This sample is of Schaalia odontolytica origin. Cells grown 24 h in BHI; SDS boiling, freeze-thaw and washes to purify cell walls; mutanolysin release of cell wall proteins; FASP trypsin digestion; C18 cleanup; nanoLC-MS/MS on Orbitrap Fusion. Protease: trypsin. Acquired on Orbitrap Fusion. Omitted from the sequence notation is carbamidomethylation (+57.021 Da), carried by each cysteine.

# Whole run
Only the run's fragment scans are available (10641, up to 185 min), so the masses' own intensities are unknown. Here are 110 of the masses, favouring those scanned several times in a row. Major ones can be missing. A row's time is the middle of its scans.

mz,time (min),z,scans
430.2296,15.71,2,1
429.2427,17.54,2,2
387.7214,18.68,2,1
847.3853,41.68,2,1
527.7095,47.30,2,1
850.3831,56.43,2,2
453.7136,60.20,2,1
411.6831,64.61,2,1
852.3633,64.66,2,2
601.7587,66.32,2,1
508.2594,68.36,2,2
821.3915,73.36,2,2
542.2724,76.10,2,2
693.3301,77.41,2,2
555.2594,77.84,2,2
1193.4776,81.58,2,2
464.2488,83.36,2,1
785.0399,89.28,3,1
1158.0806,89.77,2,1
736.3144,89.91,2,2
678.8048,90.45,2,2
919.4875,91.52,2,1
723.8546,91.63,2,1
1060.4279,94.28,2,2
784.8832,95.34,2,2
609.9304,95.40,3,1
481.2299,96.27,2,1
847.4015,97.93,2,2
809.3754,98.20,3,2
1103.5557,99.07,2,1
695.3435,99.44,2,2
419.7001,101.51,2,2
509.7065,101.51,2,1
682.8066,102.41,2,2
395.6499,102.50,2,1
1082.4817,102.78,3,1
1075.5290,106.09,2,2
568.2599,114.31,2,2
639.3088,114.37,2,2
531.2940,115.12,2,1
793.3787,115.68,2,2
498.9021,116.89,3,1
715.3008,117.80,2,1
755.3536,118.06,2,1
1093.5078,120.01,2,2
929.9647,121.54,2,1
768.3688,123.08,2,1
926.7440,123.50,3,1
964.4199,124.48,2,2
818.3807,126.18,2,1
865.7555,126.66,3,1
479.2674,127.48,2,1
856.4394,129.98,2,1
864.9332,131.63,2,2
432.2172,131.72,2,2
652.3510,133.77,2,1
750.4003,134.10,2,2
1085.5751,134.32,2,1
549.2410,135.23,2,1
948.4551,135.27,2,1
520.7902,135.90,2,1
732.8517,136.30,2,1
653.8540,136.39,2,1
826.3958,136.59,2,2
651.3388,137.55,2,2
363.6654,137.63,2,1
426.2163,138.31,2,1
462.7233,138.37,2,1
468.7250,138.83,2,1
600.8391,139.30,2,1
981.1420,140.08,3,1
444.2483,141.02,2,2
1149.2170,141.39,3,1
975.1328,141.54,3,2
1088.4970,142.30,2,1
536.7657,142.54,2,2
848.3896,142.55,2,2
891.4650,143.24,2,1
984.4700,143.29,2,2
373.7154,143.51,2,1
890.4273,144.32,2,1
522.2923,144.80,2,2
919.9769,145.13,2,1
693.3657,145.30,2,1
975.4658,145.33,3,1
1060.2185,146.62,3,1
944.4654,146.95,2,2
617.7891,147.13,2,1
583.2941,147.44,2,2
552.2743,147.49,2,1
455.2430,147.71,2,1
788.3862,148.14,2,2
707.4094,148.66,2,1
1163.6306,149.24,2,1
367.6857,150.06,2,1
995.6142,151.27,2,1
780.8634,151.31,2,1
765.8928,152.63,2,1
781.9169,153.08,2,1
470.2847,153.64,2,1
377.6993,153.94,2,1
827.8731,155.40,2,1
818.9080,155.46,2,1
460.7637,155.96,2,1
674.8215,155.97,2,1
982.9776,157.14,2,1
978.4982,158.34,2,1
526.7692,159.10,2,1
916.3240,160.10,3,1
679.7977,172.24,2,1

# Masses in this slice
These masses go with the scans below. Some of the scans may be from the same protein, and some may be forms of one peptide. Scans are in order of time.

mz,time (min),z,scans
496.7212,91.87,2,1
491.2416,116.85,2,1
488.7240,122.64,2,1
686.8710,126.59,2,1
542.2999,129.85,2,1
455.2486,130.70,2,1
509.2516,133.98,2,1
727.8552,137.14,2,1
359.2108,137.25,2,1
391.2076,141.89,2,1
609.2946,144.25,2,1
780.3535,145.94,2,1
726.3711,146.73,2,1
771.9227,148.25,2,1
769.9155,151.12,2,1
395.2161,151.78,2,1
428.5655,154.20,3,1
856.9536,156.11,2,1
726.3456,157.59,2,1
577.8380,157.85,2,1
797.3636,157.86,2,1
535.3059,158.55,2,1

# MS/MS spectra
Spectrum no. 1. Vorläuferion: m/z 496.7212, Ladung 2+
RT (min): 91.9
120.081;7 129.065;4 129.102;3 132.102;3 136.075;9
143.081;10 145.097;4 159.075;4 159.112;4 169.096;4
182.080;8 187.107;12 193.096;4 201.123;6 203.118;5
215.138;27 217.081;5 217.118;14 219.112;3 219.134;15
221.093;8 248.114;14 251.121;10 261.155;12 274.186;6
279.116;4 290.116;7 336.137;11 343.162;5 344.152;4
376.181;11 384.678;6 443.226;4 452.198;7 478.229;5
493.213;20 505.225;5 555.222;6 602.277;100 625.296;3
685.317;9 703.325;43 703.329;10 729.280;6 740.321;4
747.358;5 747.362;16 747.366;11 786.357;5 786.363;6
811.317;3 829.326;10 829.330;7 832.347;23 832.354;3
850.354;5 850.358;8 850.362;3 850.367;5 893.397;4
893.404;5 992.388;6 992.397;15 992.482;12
Assigned peaks: 261.16 -> y3 +GGK, 376.18 -> y4 +D, 505.23 -> y5 +E, 602.28 -> y6 +P, 703.33 -> y7 +T, 850.36 -> y8 +M[+15.9949], 143.08 -> b2 +AA, 290.12 -> b3 +M[+15.9949], 129.10 -> y1-H2O, 187.11 -> y2-NH3, 685.32 -> y7-H2O, 343.16 -> y7-H2O²⁺, 786.36 -> y8-CH4SO, 832.35 -> y8-H2O, 452.20 -> y9-H2O²⁺
Ranking:
* AAM[+15.9949]TPEDGGK (confidence 99%)

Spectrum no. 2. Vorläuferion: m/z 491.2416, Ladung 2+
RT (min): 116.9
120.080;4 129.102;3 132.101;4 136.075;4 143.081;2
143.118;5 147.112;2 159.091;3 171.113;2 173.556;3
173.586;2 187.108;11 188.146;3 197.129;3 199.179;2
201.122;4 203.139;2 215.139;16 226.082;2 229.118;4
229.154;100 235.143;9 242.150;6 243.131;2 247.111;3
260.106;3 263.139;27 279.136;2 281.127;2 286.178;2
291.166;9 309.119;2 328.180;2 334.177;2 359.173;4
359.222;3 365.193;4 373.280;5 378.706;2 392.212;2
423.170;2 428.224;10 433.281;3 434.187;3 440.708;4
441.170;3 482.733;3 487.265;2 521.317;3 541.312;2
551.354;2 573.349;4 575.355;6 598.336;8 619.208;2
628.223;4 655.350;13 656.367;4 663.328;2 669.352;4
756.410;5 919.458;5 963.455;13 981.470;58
Assigned peaks: 147.11 -> y1 +K, 291.17 -> y3 +GS, 428.22 -> y4 +H, 541.31 -> y5 +I, 598.34 -> y6 +G, 655.35 -> y7 +G, 328.18 -> y7²⁺, 756.41 -> y8 +T, 378.71 -> y8²⁺, 226.08 -> b2 +[-17.0265]-QN, 441.17 -> b5 +TGG, 129.10 -> y1-H2O, 309.12 -> b3-H2O, 423.17 -> b5-H2O, 482.73 -> parent-NH3²⁺, 981.47 -> parent
Ranking:
* [-17.0265]-QNTGGIHGSK (confidence 99%)

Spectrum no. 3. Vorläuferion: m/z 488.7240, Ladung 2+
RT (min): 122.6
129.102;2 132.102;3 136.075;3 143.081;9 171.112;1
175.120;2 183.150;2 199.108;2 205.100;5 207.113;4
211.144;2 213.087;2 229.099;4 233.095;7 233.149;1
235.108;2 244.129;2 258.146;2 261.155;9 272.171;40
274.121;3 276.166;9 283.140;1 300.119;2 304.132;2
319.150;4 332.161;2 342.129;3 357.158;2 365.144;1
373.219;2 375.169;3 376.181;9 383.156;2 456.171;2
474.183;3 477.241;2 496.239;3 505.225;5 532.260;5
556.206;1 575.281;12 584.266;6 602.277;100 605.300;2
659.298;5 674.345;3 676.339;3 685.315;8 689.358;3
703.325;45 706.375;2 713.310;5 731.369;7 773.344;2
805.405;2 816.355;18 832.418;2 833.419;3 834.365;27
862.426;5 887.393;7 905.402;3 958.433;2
Compared with scan 1, this peptide measures about 15.99 Da lighter. Recurring here: scan 1's b2, y3, y4, y5, y6 and y7. Moved by the same mass: scan 1's b3 to 274.12, y8 to 834.37.
Assigned peaks: 261.16 -> y3 +GGK, 376.18 -> y4 +D, 505.23 -> y5 +E, 602.28 -> y6 +P, 703.33 -> y7 +T, 834.37 -> y8 +M, 905.40 -> y9 +A, 143.08 -> b2 +AA, 274.12 -> b3 +M, 375.17 -> b4 +T, 129.10 -> y1-H2O, 244.13 -> y3-NH3, 584.27 -> y6-H2O, 685.32 -> y7-H2O, 816.36 -> y8-H2O, 887.39 -> y9-H2O, 357.16 -> b4-H2O, 171.11 -> TP-CO internal, 199.11 -> TP internal, 205.10 -> MT-CO internal, 233.10 -> MT internal, 304.13 -> AMT internal, 342.13 -> PED internal, 456.17 -> PEDGG internal
Ranking:
* AAMTPEDGGK (confidence 99%)

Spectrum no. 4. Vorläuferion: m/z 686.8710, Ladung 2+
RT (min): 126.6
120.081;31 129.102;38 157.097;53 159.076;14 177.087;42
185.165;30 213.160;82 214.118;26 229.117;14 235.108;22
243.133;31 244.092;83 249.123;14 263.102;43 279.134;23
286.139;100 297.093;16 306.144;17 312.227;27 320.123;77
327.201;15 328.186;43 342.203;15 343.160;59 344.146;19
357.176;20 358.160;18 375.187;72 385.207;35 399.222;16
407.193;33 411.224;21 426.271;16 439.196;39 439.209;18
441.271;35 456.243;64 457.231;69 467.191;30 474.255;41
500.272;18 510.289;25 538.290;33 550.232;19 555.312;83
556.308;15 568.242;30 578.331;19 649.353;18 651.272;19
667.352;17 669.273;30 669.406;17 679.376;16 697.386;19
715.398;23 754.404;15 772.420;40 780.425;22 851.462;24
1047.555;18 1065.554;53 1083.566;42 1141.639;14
Assigned peaks: 177.09 -> y2 +AS, 715.40 -> y8, 772.42 -> y9 +G, 157.10 -> b2 +GV, 286.14 -> b3 +E, 399.22 -> b4 +I, 500.27 -> b5 +T, 1083.57 -> b12, 159.08 -> y2-H2O, 697.39 -> y8-H2O, 754.40 -> y9-H2O, 1065.55 -> b12-H2O, 129.10 -> a2, 342.20 -> VEI internal, 357.18 -> TTGP internal
Ranking:
* GVEITTGPLGTGIAS (confidence 80%)
* GVELTTGPLGTGLAS (confidence 20%)

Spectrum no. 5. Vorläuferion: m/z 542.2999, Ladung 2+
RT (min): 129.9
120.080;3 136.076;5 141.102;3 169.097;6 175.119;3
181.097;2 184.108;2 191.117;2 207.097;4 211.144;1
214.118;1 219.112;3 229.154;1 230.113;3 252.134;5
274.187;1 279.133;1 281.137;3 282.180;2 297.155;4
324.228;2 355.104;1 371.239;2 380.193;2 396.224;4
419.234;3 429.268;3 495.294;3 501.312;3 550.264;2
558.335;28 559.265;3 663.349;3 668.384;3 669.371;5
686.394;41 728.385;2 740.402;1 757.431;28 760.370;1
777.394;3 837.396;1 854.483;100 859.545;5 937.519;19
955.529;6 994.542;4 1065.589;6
Assigned peaks: 175.12 -> y1 +R, 274.19 -> y2 +V, 501.31 -> y5 +AGV, 558.34 -> y6 +G, 686.39 -> y7 +Q, 757.43 -> y8 +A, 854.48 -> y9 +P, 955.53 -> y10 +T, 230.11 -> b3 +AGT, 669.37 -> y7-NH3, 740.40 -> y8-NH3, 419.23 -> y9-NH3²⁺, 937.52 -> y10-H2O, 994.54 -> y11-H2O, 380.19 -> b5-H2O, 141.10 -> PA-CO internal, 169.10 -> PA internal, 297.16 -> PAQ internal
Ranking:
* AGTPAQGAGVVR (confidence 99%)

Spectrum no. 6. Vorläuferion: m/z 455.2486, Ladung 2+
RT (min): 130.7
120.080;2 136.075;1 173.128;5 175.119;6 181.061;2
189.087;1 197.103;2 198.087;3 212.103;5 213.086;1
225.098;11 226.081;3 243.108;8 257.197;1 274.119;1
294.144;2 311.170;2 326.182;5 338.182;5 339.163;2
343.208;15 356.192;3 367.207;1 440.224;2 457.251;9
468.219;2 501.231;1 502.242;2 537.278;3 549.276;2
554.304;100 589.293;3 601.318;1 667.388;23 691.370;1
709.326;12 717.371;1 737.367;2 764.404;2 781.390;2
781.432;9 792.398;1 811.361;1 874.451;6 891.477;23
Assigned peaks: 175.12 -> y1 +R, 343.21 -> y3 +PA, 457.25 -> y4 +N, 554.30 -> y5 +P, 667.39 -> y6 +L, 781.43 -> y7 +N, 243.11 -> b2 +QN, 356.19 -> b3 +L, 326.18 -> y3-NH3, 440.22 -> y4-NH3, 537.28 -> y5-NH3, 764.40 -> y7-NH3, 225.10 -> b2-H2O, 226.08 -> b2-NH3, 338.18 -> b3-H2O, 339.16 -> b3-NH3, 549.28 -> b5-H2O, 717.37 -> b7-H2O, 212.10 -> PN internal
Ranking:
* QNLPNPAR (confidence 99%)

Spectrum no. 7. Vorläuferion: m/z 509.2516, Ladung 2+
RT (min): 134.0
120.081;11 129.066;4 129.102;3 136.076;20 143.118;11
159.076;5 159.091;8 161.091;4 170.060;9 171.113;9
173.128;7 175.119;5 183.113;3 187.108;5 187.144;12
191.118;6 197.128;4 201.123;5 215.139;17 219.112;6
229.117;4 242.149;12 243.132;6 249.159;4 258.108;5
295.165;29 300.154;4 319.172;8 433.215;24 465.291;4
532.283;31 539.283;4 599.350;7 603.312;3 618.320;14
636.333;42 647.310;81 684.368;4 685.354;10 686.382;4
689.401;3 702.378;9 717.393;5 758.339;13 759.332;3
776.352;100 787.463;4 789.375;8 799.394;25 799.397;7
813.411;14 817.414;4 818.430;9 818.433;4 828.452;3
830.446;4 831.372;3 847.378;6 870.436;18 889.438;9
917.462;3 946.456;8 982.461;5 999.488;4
Assigned peaks: 175.12 -> y1 +R, 319.17 -> y3 +SG, 433.22 -> y4 +N, 532.28 -> y5 +V, 647.31 -> y6 +D, 776.35 -> y7 +E, 889.44 -> y8 +L, 946.46 -> y9 +G, 129.07 -> b2 +AG, 242.15 -> b3 +L, 758.34 -> y7-H2O, 759.33 -> y7-NH3, 143.12 -> GL-CO internal, 171.11 -> GL internal, 215.14 -> LE-CO internal, 243.13 -> LE internal, 300.15 -> GLE internal
Ranking:
* AGLEDVNSGR (confidence 99%)

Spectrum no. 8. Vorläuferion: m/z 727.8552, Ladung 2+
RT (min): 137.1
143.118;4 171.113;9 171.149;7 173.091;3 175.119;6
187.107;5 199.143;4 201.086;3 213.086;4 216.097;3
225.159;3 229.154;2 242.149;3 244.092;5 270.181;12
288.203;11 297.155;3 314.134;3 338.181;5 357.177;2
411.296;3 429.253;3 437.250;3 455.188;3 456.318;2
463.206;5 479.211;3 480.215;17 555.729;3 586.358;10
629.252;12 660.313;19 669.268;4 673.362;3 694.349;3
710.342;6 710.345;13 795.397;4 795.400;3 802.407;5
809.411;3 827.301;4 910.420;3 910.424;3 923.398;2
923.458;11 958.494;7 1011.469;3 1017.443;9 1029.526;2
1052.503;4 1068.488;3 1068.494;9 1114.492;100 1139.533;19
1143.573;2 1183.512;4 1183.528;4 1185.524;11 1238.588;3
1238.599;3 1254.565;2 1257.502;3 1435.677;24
Assigned peaks: 175.12 -> y1 +R, 288.20 -> y2 +L, 660.31 -> y5 +PCD, 1017.44 -> y9, 1114.49 -> y10 +P, 1185.52 -> y11 +A, 171.11 -> b2 +VA, 270.18 -> b3 +V, 795.40 -> b9, 143.12 -> a2, 213.09 -> DP internal, 216.10 -> QD-CO internal, 242.15 -> AVA internal, 244.09 -> QD internal, 455.19 -> PGGQD internal
Ranking:
* VAVAPGGQDPCDLR (confidence 99%)

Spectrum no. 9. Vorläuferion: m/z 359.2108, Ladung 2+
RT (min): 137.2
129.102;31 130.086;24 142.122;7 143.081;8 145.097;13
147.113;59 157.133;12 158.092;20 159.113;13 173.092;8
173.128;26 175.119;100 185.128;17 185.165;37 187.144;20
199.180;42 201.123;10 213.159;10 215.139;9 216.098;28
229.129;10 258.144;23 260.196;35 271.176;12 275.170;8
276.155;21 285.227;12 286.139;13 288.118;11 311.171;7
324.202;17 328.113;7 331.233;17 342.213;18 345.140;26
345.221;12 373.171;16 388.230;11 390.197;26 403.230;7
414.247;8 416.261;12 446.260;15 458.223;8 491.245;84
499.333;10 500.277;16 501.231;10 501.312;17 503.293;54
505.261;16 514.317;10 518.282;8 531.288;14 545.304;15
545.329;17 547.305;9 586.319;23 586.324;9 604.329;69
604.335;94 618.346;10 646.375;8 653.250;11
Assigned peaks: 147.11 -> y1 +K, 260.20 -> y2 +L, 331.23 -> y3 +A, 547.31 -> y5 +SE, 604.33 -> y6 +G, 258.14 -> b3 +LGS, 458.22 -> b5 +EA, 129.10 -> y1-H2O, 130.09 -> y1-NH3, 586.32 -> y6-H2O
Ranking:
* LGSEALK (confidence 99%)

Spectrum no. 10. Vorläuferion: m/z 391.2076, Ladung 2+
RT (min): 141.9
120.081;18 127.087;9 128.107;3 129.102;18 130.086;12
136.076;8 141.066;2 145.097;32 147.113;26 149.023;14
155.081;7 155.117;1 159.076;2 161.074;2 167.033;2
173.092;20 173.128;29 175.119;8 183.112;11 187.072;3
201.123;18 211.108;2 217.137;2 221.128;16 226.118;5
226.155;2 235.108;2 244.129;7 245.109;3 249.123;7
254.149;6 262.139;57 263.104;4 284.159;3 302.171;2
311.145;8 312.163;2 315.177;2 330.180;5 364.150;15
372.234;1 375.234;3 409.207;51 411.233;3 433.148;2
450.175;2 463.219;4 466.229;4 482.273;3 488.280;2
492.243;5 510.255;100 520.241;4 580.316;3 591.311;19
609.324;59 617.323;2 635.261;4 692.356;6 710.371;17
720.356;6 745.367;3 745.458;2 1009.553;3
Assigned peaks: 147.11 -> y1 +K, 262.14 -> y2 +D, 409.21 -> y3 +F, 510.26 -> y4 +T, 609.32 -> y5 +V, 710.37 -> y6 +T, 173.09 -> b2 +AT, 129.10 -> y1-H2O, 130.09 -> y1-NH3, 244.13 -> y2-H2O, 492.24 -> y4-H2O, 591.31 -> y5-H2O, 692.36 -> y6-H2O, 155.08 -> b2-H2O, 254.15 -> b3-H2O, 145.10 -> a2, 173.13 -> TV-CO internal, 183.11 -> TV-H2O internal, 201.12 -> TV internal, 221.13 -> TF-CO internal, 235.11 -> FD-CO internal, 249.12 -> TF internal, 263.10 -> FD internal, 284.16 -> TVT-H2O internal, 302.17 -> TVT internal, 364.15 -> TFD internal, 463.22 -> VTFD internal, 120.08 -> F immonium
Ranking:
* ATVTFDK (confidence 99%)

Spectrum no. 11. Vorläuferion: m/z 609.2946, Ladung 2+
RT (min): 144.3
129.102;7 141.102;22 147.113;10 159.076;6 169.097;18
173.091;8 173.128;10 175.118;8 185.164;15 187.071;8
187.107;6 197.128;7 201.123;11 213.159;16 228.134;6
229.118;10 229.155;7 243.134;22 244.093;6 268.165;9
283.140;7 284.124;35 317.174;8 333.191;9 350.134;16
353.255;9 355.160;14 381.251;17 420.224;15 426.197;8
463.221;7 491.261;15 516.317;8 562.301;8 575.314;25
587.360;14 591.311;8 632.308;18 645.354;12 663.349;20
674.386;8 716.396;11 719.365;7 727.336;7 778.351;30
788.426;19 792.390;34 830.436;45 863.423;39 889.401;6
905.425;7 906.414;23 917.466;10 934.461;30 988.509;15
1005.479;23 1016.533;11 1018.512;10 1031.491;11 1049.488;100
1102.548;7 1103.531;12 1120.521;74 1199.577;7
Assigned peaks: 147.11 -> y1 +K, 333.19 -> y2 +W, 420.22 -> y3 +S, 491.26 -> y4 +A, 562.30 -> y5 +A, 663.35 -> y6 +T, 792.39 -> y7 +E, 863.42 -> y8 +A, 934.46 -> y9 +A, 1049.49 -> y10 +D, 1120.52 -> y11 +A, 169.10 -> b2 +PA, 284.12 -> b3 +D, 355.16 -> b4 +A, 426.20 -> b5 +A, 129.10 -> y1-H2O, 141.10 -> a2, 159.08 -> AS internal, 173.09 -> TA internal, 187.07 -> AD internal
Ranking:
* PADAAETAASWK (confidence 99%)

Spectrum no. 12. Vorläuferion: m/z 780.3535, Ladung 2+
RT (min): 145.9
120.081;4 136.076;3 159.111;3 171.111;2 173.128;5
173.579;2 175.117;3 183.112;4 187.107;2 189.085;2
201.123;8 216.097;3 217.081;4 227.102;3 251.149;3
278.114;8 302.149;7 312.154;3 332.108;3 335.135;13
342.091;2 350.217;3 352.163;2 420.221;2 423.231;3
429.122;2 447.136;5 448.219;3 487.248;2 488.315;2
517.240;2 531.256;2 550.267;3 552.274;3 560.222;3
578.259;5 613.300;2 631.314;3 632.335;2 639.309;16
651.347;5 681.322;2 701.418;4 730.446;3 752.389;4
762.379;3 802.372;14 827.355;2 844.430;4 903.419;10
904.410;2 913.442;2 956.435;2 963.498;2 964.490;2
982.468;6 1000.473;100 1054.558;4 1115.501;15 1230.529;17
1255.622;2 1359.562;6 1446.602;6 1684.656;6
Assigned peaks: 175.12 -> y1 +R, 423.23 -> y3 +TF, 552.27 -> y4 +E, 639.31 -> y5 +S, 802.37 -> y6 +Y, 903.42 -> y7 +T, 1000.47 -> y8 +P, 1115.50 -> y9 +D, 1230.53 -> y10 +D, 1359.56 -> y11 +E, 1446.60 -> y12 +S, 201.12 -> b2 +LS, 560.22 -> b5 +EDD, 982.47 -> y8-H2O, 183.11 -> b2-H2O, 312.15 -> b3-H2O, 173.13 -> a2, 189.09 -> SE-CO internal, 217.08 -> SE internal, 332.11 -> SED internal, 447.14 -> SEDD internal, 120.08 -> F immonium, 136.08 -> Y immonium
Ranking:
* LSEDDPTYSETFR (confidence 90%)

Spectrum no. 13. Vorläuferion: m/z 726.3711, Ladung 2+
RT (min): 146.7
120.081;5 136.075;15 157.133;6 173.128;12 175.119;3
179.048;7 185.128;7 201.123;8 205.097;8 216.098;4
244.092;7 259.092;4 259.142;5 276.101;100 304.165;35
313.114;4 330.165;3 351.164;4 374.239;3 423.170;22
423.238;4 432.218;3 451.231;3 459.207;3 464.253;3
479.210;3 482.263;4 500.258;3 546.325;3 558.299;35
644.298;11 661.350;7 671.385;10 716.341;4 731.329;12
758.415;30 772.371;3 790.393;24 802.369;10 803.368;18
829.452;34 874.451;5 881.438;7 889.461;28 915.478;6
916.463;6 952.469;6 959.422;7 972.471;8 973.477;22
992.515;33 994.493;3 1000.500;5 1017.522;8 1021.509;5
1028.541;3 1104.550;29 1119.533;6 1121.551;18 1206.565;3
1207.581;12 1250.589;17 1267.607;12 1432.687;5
Assigned peaks: 374.24 -> y4, 546.33 -> y6 +TA, 661.35 -> y7 +D, 790.39 -> y8 +E, 889.46 -> y9 +V, 1017.52 -> y10 +Q, 1104.55 -> y11 +S, 1267.61 -> y12 +Y, 185.13 -> b2 +AL, 1206.57 -> b12, 1000.50 -> y10-NH3, 500.26 -> y10-H2O²⁺, 1250.59 -> y12-NH3, 157.13 -> a2, 136.08 -> Y immonium
Ranking:
* ALYSQVEDTAGAVK (confidence 99%)

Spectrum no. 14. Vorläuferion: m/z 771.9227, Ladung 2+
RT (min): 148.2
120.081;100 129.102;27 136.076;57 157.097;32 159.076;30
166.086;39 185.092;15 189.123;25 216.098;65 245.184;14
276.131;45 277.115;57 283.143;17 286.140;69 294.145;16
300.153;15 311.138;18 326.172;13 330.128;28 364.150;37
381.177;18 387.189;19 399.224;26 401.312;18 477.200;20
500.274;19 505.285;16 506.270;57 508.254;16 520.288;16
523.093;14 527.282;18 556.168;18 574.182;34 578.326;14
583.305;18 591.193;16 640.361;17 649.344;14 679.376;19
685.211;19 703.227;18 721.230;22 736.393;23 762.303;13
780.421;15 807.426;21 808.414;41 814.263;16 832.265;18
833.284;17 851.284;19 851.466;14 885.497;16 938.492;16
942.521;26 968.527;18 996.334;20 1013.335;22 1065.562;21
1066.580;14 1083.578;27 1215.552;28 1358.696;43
Assigned peaks: 189.12 -> y2 +AV, 885.50 -> y10, 942.52 -> y11 +G, 157.10 -> b2 +GV, 286.14 -> b3 +E, 399.22 -> b4 +I, 500.27 -> b5 +T, 1083.58 -> b12, 583.31 -> b6-H2O, 1065.56 -> b12-H2O, 129.10 -> a2
Ranking:
* GVEITTGPLGTGIASAV (confidence 80%)
* GVELTTGPLGTGLASAV (confidence 20%)

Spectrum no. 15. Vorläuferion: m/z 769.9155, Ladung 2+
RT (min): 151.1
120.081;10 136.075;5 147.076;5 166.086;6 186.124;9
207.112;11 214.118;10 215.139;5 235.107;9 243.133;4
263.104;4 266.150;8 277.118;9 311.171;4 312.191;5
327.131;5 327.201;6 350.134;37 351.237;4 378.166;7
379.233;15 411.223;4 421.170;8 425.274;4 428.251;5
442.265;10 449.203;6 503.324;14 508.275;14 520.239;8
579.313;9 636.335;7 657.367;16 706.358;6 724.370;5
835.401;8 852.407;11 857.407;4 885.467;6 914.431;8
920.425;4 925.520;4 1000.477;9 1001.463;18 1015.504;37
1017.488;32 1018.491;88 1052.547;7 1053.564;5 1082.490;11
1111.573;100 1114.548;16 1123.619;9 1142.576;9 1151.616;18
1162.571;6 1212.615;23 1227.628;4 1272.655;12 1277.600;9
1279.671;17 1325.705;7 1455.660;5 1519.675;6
Assigned peaks: 657.37 -> y6, 885.47 -> y8 +EV, 1111.57 -> y10 +PE, 1212.62 -> y11 +T, 1325.71 -> y12 +L, 214.12 -> b2 +NV, 327.20 -> b3 +L, 428.25 -> b4 +T, 411.22 -> b4-NH3, 508.28 -> b5-NH3, 636.34 -> b6-H2O, 186.12 -> a2, 312.19 -> LTP internal
Ranking:
* NVLTPEEVPQVSAR (confidence 70%)
* none of these (confidence 30%)

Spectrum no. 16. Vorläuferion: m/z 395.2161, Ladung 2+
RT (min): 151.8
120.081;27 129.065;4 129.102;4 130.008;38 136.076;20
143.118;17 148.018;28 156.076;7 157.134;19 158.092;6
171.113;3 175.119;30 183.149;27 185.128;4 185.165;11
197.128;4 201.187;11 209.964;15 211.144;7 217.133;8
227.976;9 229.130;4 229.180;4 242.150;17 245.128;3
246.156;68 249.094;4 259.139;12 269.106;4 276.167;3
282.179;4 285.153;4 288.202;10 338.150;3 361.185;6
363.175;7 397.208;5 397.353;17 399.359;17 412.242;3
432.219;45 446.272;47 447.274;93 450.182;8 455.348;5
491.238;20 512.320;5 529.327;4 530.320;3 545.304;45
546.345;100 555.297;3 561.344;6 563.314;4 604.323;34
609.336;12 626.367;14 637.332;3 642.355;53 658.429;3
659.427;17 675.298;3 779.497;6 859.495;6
Assigned peaks: 175.12 -> y1 +R, 246.16 -> y2 +A, 361.19 -> y3 +D, 432.22 -> y4 +A, 545.30 -> y5 +I, 642.36 -> y6 +P, 245.13 -> b2 +FP, 158.09 -> y1-NH3, 229.13 -> y2-NH3, 217.13 -> a2, 282.18 -> PIA internal, 397.21 -> PIAD internal, 120.08 -> F immonium
Ranking:
* FPIADAR (confidence 99%)

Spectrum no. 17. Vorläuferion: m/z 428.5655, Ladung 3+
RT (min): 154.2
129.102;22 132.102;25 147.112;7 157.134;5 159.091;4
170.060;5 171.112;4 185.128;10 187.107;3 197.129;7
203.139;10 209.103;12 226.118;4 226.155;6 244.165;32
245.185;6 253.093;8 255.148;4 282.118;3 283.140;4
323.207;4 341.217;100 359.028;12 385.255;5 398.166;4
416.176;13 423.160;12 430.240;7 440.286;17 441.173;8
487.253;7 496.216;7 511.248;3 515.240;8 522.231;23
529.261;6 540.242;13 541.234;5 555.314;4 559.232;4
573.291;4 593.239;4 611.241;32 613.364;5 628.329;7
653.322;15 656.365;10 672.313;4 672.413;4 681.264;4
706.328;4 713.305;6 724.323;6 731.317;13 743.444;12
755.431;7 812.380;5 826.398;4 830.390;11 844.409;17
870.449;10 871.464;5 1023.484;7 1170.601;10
Assigned peaks: 147.11 -> y1 +K, 244.17 -> y2 +P, 341.22 -> y3 +P, 440.29 -> y4 +V, 555.31 -> y5 +D, 656.37 -> y6 +T, 755.43 -> y7 +V, 870.45 -> y8 +D, 1170.60 -> y11 +GDK, 171.11 -> b2 +IG, 529.26 -> b5 +DKD, 628.33 -> b6 +V, 844.41 -> b8 +TD, 129.10 -> y1-H2O, 226.16 -> y2-H2O, 323.21 -> y3-H2O, 511.25 -> b5-H2O, 826.40 -> b8-H2O, 416.18 -> GDKD internal
Ranking:
* IGDKDVTDVPPK (confidence 99%)

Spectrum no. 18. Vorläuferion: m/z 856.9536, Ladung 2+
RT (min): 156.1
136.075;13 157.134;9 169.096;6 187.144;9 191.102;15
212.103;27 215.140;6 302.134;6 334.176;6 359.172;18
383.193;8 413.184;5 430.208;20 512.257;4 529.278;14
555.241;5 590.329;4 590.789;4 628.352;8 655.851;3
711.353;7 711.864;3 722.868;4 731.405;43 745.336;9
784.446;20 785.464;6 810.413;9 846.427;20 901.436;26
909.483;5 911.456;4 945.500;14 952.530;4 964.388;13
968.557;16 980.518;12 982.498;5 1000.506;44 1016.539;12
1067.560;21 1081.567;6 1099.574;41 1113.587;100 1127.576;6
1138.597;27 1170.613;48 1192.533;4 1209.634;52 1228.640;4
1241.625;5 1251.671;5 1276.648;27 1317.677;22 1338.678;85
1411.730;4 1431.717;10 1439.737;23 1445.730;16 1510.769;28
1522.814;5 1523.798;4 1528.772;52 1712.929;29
Assigned peaks: 191.10 -> y2 +TA, 745.34 -> y8, 901.44 -> y9 +R, 1000.51 -> y10 +V, 1099.57 -> y11 +V, 1170.61 -> y12 +A, 1317.68 -> y13 +F, 1431.72 -> y14 +N, 1528.77 -> y15 +P, 968.56 -> b9, 302.13 -> y3-H2O, 982.50 -> y10-H2O, 1081.57 -> y11-H2O, 1510.77 -> y15-H2O, 157.13 -> a2, 359.17 -> PNF internal, 430.21 -> PNFA internal, 529.28 -> PNFAV internal, 555.24 -> PADAAE internal
Ranking:
* AIPNFAVVRPADAAETA (confidence 99%)

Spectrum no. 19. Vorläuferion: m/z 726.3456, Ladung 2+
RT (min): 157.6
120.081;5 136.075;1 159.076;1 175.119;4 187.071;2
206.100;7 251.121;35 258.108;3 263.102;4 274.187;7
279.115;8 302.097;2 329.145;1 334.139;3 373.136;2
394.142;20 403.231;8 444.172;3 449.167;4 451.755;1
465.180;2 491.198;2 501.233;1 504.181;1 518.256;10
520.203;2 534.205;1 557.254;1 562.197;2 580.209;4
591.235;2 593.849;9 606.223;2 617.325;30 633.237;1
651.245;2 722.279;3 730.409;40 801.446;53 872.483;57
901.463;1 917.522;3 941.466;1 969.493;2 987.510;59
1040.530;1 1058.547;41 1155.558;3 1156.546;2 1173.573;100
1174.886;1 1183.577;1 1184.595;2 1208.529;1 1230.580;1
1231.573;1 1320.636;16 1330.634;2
Assigned peaks: 175.12 -> y1 +R, 274.19 -> y2 +V, 403.23 -> y3 +E, 518.26 -> y4 +D, 617.33 -> y5 +V, 730.41 -> y6 +I, 801.45 -> y7 +A, 872.48 -> y8 +A, 987.51 -> y9 +D, 1058.55 -> y10 +A, 1173.57 -> y11 +D, 1320.64 -> y12 +F, 279.12 -> b2 +MF, 394.14 -> b3 +D, 465.18 -> b4 +A, 580.21 -> b5 +D, 651.25 -> b6 +A, 722.28 -> b7 +A, 501.23 -> y4-NH3, 969.49 -> y9-H2O, 1040.53 -> y10-H2O, 1155.56 -> y11-H2O, 1156.55 -> y11-NH3, 562.20 -> b5-H2O, 633.24 -> b6-H2O, 251.12 -> a2, 159.08 -> DA-CO internal, 187.07 -> DA internal, 258.11 -> ADA internal, 263.10 -> FD internal, 302.10 -> DAD internal, 329.15 -> ADAA internal, 334.14 -> FDA internal, 373.14 -> DADA internal, 449.17 -> FDAD internal, 120.08 -> F immonium
Ranking:
* MFDADAAIVDEVR (confidence 99%)

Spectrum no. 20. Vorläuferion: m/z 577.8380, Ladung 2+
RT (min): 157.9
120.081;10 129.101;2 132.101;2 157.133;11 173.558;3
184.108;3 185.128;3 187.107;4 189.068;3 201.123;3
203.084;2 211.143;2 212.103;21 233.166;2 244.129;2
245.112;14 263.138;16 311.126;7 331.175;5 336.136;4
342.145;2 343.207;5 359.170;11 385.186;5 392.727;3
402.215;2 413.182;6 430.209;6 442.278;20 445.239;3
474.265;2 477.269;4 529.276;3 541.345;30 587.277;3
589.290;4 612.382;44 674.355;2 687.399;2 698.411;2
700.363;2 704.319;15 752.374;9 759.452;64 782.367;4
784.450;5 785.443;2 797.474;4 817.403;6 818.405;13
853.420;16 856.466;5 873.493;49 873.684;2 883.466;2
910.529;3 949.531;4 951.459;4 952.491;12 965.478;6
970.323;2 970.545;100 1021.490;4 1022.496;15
Against scan 18, this peptide measures about 558.23 Da lighter. Moved by the same mass: scan 18's y8 to 187.11 (y2 here), y9 to 343.21 (y3 here), y10 to 442.28 (y4 here), y11 to 541.35 (y5 here), y12 to 612.38 (y6 here).
Assigned peaks: 187.11 -> y2 +PA, 343.21 -> y3 +R, 442.28 -> y4 +V, 541.35 -> y5 +V, 612.38 -> y6 +A, 759.45 -> y7 +F, 873.49 -> y8 +N, 970.55 -> y9 +P, 185.13 -> b2 +AI, 856.47 -> y8-NH3, 157.13 -> a2, 184.11 -> PN-CO internal, 211.14 -> IP internal, 212.10 -> PN internal, 359.17 -> PNF internal, 430.21 -> PNFA internal, 529.28 -> PNFAV internal, 120.08 -> F immonium
Ranking:
* AIPNFAVVRPA (confidence 99%)

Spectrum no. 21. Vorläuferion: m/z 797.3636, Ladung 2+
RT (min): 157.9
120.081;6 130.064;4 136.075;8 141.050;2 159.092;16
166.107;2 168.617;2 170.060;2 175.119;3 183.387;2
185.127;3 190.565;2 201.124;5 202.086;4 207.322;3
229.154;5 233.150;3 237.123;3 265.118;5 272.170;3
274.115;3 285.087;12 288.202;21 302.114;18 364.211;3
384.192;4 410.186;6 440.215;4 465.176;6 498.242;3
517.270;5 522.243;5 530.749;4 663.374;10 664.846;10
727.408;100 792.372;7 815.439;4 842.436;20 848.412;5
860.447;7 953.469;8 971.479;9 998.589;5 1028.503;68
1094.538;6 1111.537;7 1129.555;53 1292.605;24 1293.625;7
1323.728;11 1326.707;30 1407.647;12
Assigned peaks: 175.12 -> y1 +R, 288.20 -> y2 +L, 517.27 -> y4 +ND, 727.41 -> y6 +PL, 364.21 -> y6²⁺, 842.44 -> y7 +D, 971.48 -> y8 +E, 1028.50 -> y9 +G, 1129.56 -> y10 +T, 1292.61 -> y11 +Y, 1407.65 -> y12 +D, 302.11 -> b2 +WD, 465.18 -> b3 +Y, 953.47 -> y8-H2O, 1111.54 -> y10-H2O, 274.12 -> a2, 237.12 -> YT-CO internal, 265.12 -> YT internal, 440.22 -> DPLN internal, 136.08 -> Y immonium, 159.09 -> W immonium
Ranking:
* WDYTGEDPLNDLR (confidence 99%)

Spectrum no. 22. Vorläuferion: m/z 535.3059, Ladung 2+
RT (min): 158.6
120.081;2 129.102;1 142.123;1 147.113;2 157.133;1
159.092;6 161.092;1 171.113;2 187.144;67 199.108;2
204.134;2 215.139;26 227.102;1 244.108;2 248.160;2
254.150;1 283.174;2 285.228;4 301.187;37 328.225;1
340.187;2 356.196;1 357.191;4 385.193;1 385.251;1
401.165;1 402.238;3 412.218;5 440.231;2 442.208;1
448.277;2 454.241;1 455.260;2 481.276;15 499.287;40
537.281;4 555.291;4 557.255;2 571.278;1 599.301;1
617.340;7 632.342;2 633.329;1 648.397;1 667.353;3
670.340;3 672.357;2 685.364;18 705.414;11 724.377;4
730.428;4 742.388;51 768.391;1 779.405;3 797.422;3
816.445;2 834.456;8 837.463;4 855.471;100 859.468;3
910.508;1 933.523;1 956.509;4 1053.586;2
Assigned peaks: 147.11 -> y1 +K, 204.13 -> y2 +G, 301.19 -> y3 +P, 402.24 -> y4 +T, 499.29 -> y5 +P, 685.36 -> y6 +W, 742.39 -> y7 +G, 855.47 -> y8 +I, 215.14 -> b2 +TI, 328.23 -> b3 +I, 129.10 -> y1-H2O, 283.17 -> y3-H2O, 481.28 -> y5-H2O, 667.35 -> y6-H2O, 724.38 -> y7-H2O, 837.46 -> y8-H2O, 187.14 -> a2, 171.11 -> IG internal, 199.11 -> PT internal, 244.11 -> GW internal, 357.19 -> IGW internal, 442.21 -> GWPT internal, 159.09 -> W immonium
Ranking:
* TIIGWPTPGK (confidence 99%)

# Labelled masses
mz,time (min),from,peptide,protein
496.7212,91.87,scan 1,AAM[+15.9949]TPEDGGK,ugpC
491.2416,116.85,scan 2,[-17.0265]-QNTGGIHGSK,Transketolase (A0A857A7B5)
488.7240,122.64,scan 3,AAMTPEDGGK,ugpC
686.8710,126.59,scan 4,GVEITTGPLGTGIAS (I or L uncertain),Transketolase (A0A857A7B5)
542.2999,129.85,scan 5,AGTPAQGAGVVR,Proteasome accessory factor PafA2 (A0A0V8RQE9)
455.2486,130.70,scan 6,QNLPNPAR,Transketolase (A0A857A7B5)
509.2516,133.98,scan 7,AGLEDVNSGR,ugpC
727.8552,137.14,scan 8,VAVAPGGQDPCDLR,dnaG
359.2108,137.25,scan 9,LGSEALK,Transketolase (A0A857A7B5)
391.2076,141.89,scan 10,ATVTFDK,ugpC
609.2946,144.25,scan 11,PADAAETAASWK,Transketolase (A0A857A7B5)
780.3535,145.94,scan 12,LSEDDPTYSETFR,dnaG
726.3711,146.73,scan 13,ALYSQVEDTAGAVK,DUF4191 family protein (A0A857A9C1)
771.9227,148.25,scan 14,GVEITTGPLGTGIASAV (I or L uncertain),Transketolase (A0A857A7B5)
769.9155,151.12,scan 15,NVLTPEEVPQVSAR (uncertain),"DUF4191 family protein (A0A857A9C1), if the peptide is right"
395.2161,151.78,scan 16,FPIADAR,Proteasome accessory factor PafA2 (A0A0V8RQE9)
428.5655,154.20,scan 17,IGDKDVTDVPPK,ugpC
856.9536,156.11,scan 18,AIPNFAVVRPADAAETA,Transketolase (A0A857A7B5)
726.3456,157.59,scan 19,MFDADAAIVDEVR,Transketolase (A0A857A7B5)
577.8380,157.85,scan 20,AIPNFAVVRPA,Transketolase (A0A857A7B5)
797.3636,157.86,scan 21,WDYTGEDPLNDLR,Proteasome accessory factor PafA2 (A0A0V8RQE9)
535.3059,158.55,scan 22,TIIGWPTPGK,Transketolase (A0A857A7B5)

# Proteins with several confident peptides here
- Scans 1, 3, 7, 10 and 17: 4 peptides of Sugar ABC transporter ATP-binding protein (ugpC, A0A0V8RYC3). These scans cover residues 2-8, 52-61, 64-75 and 268-277 of its 376 residues.
- Scans 2, 4, 6, 9, 11, 14, 18, 19, 20 and 22: 10 peptides of Transketolase (FOC40_05990, A0A857A7B5). These scans cover residues 146-162, 293-319, 332-344, 540-560 and 576-583 of its 727 residues.
- Scans 5, 16 and 21: 3 peptides of Proteasome accessory factor PafA2 (APY09_07610, A0A0V8RQE9). These scans cover residues 42-66 and 495-501 of its 506 residues.
- Scans 8 and 12: 2 peptides of DNA primase (dnaG, A0A2I1HZG0). These scans cover residues 357-370 and 629-641 of its 657 residues.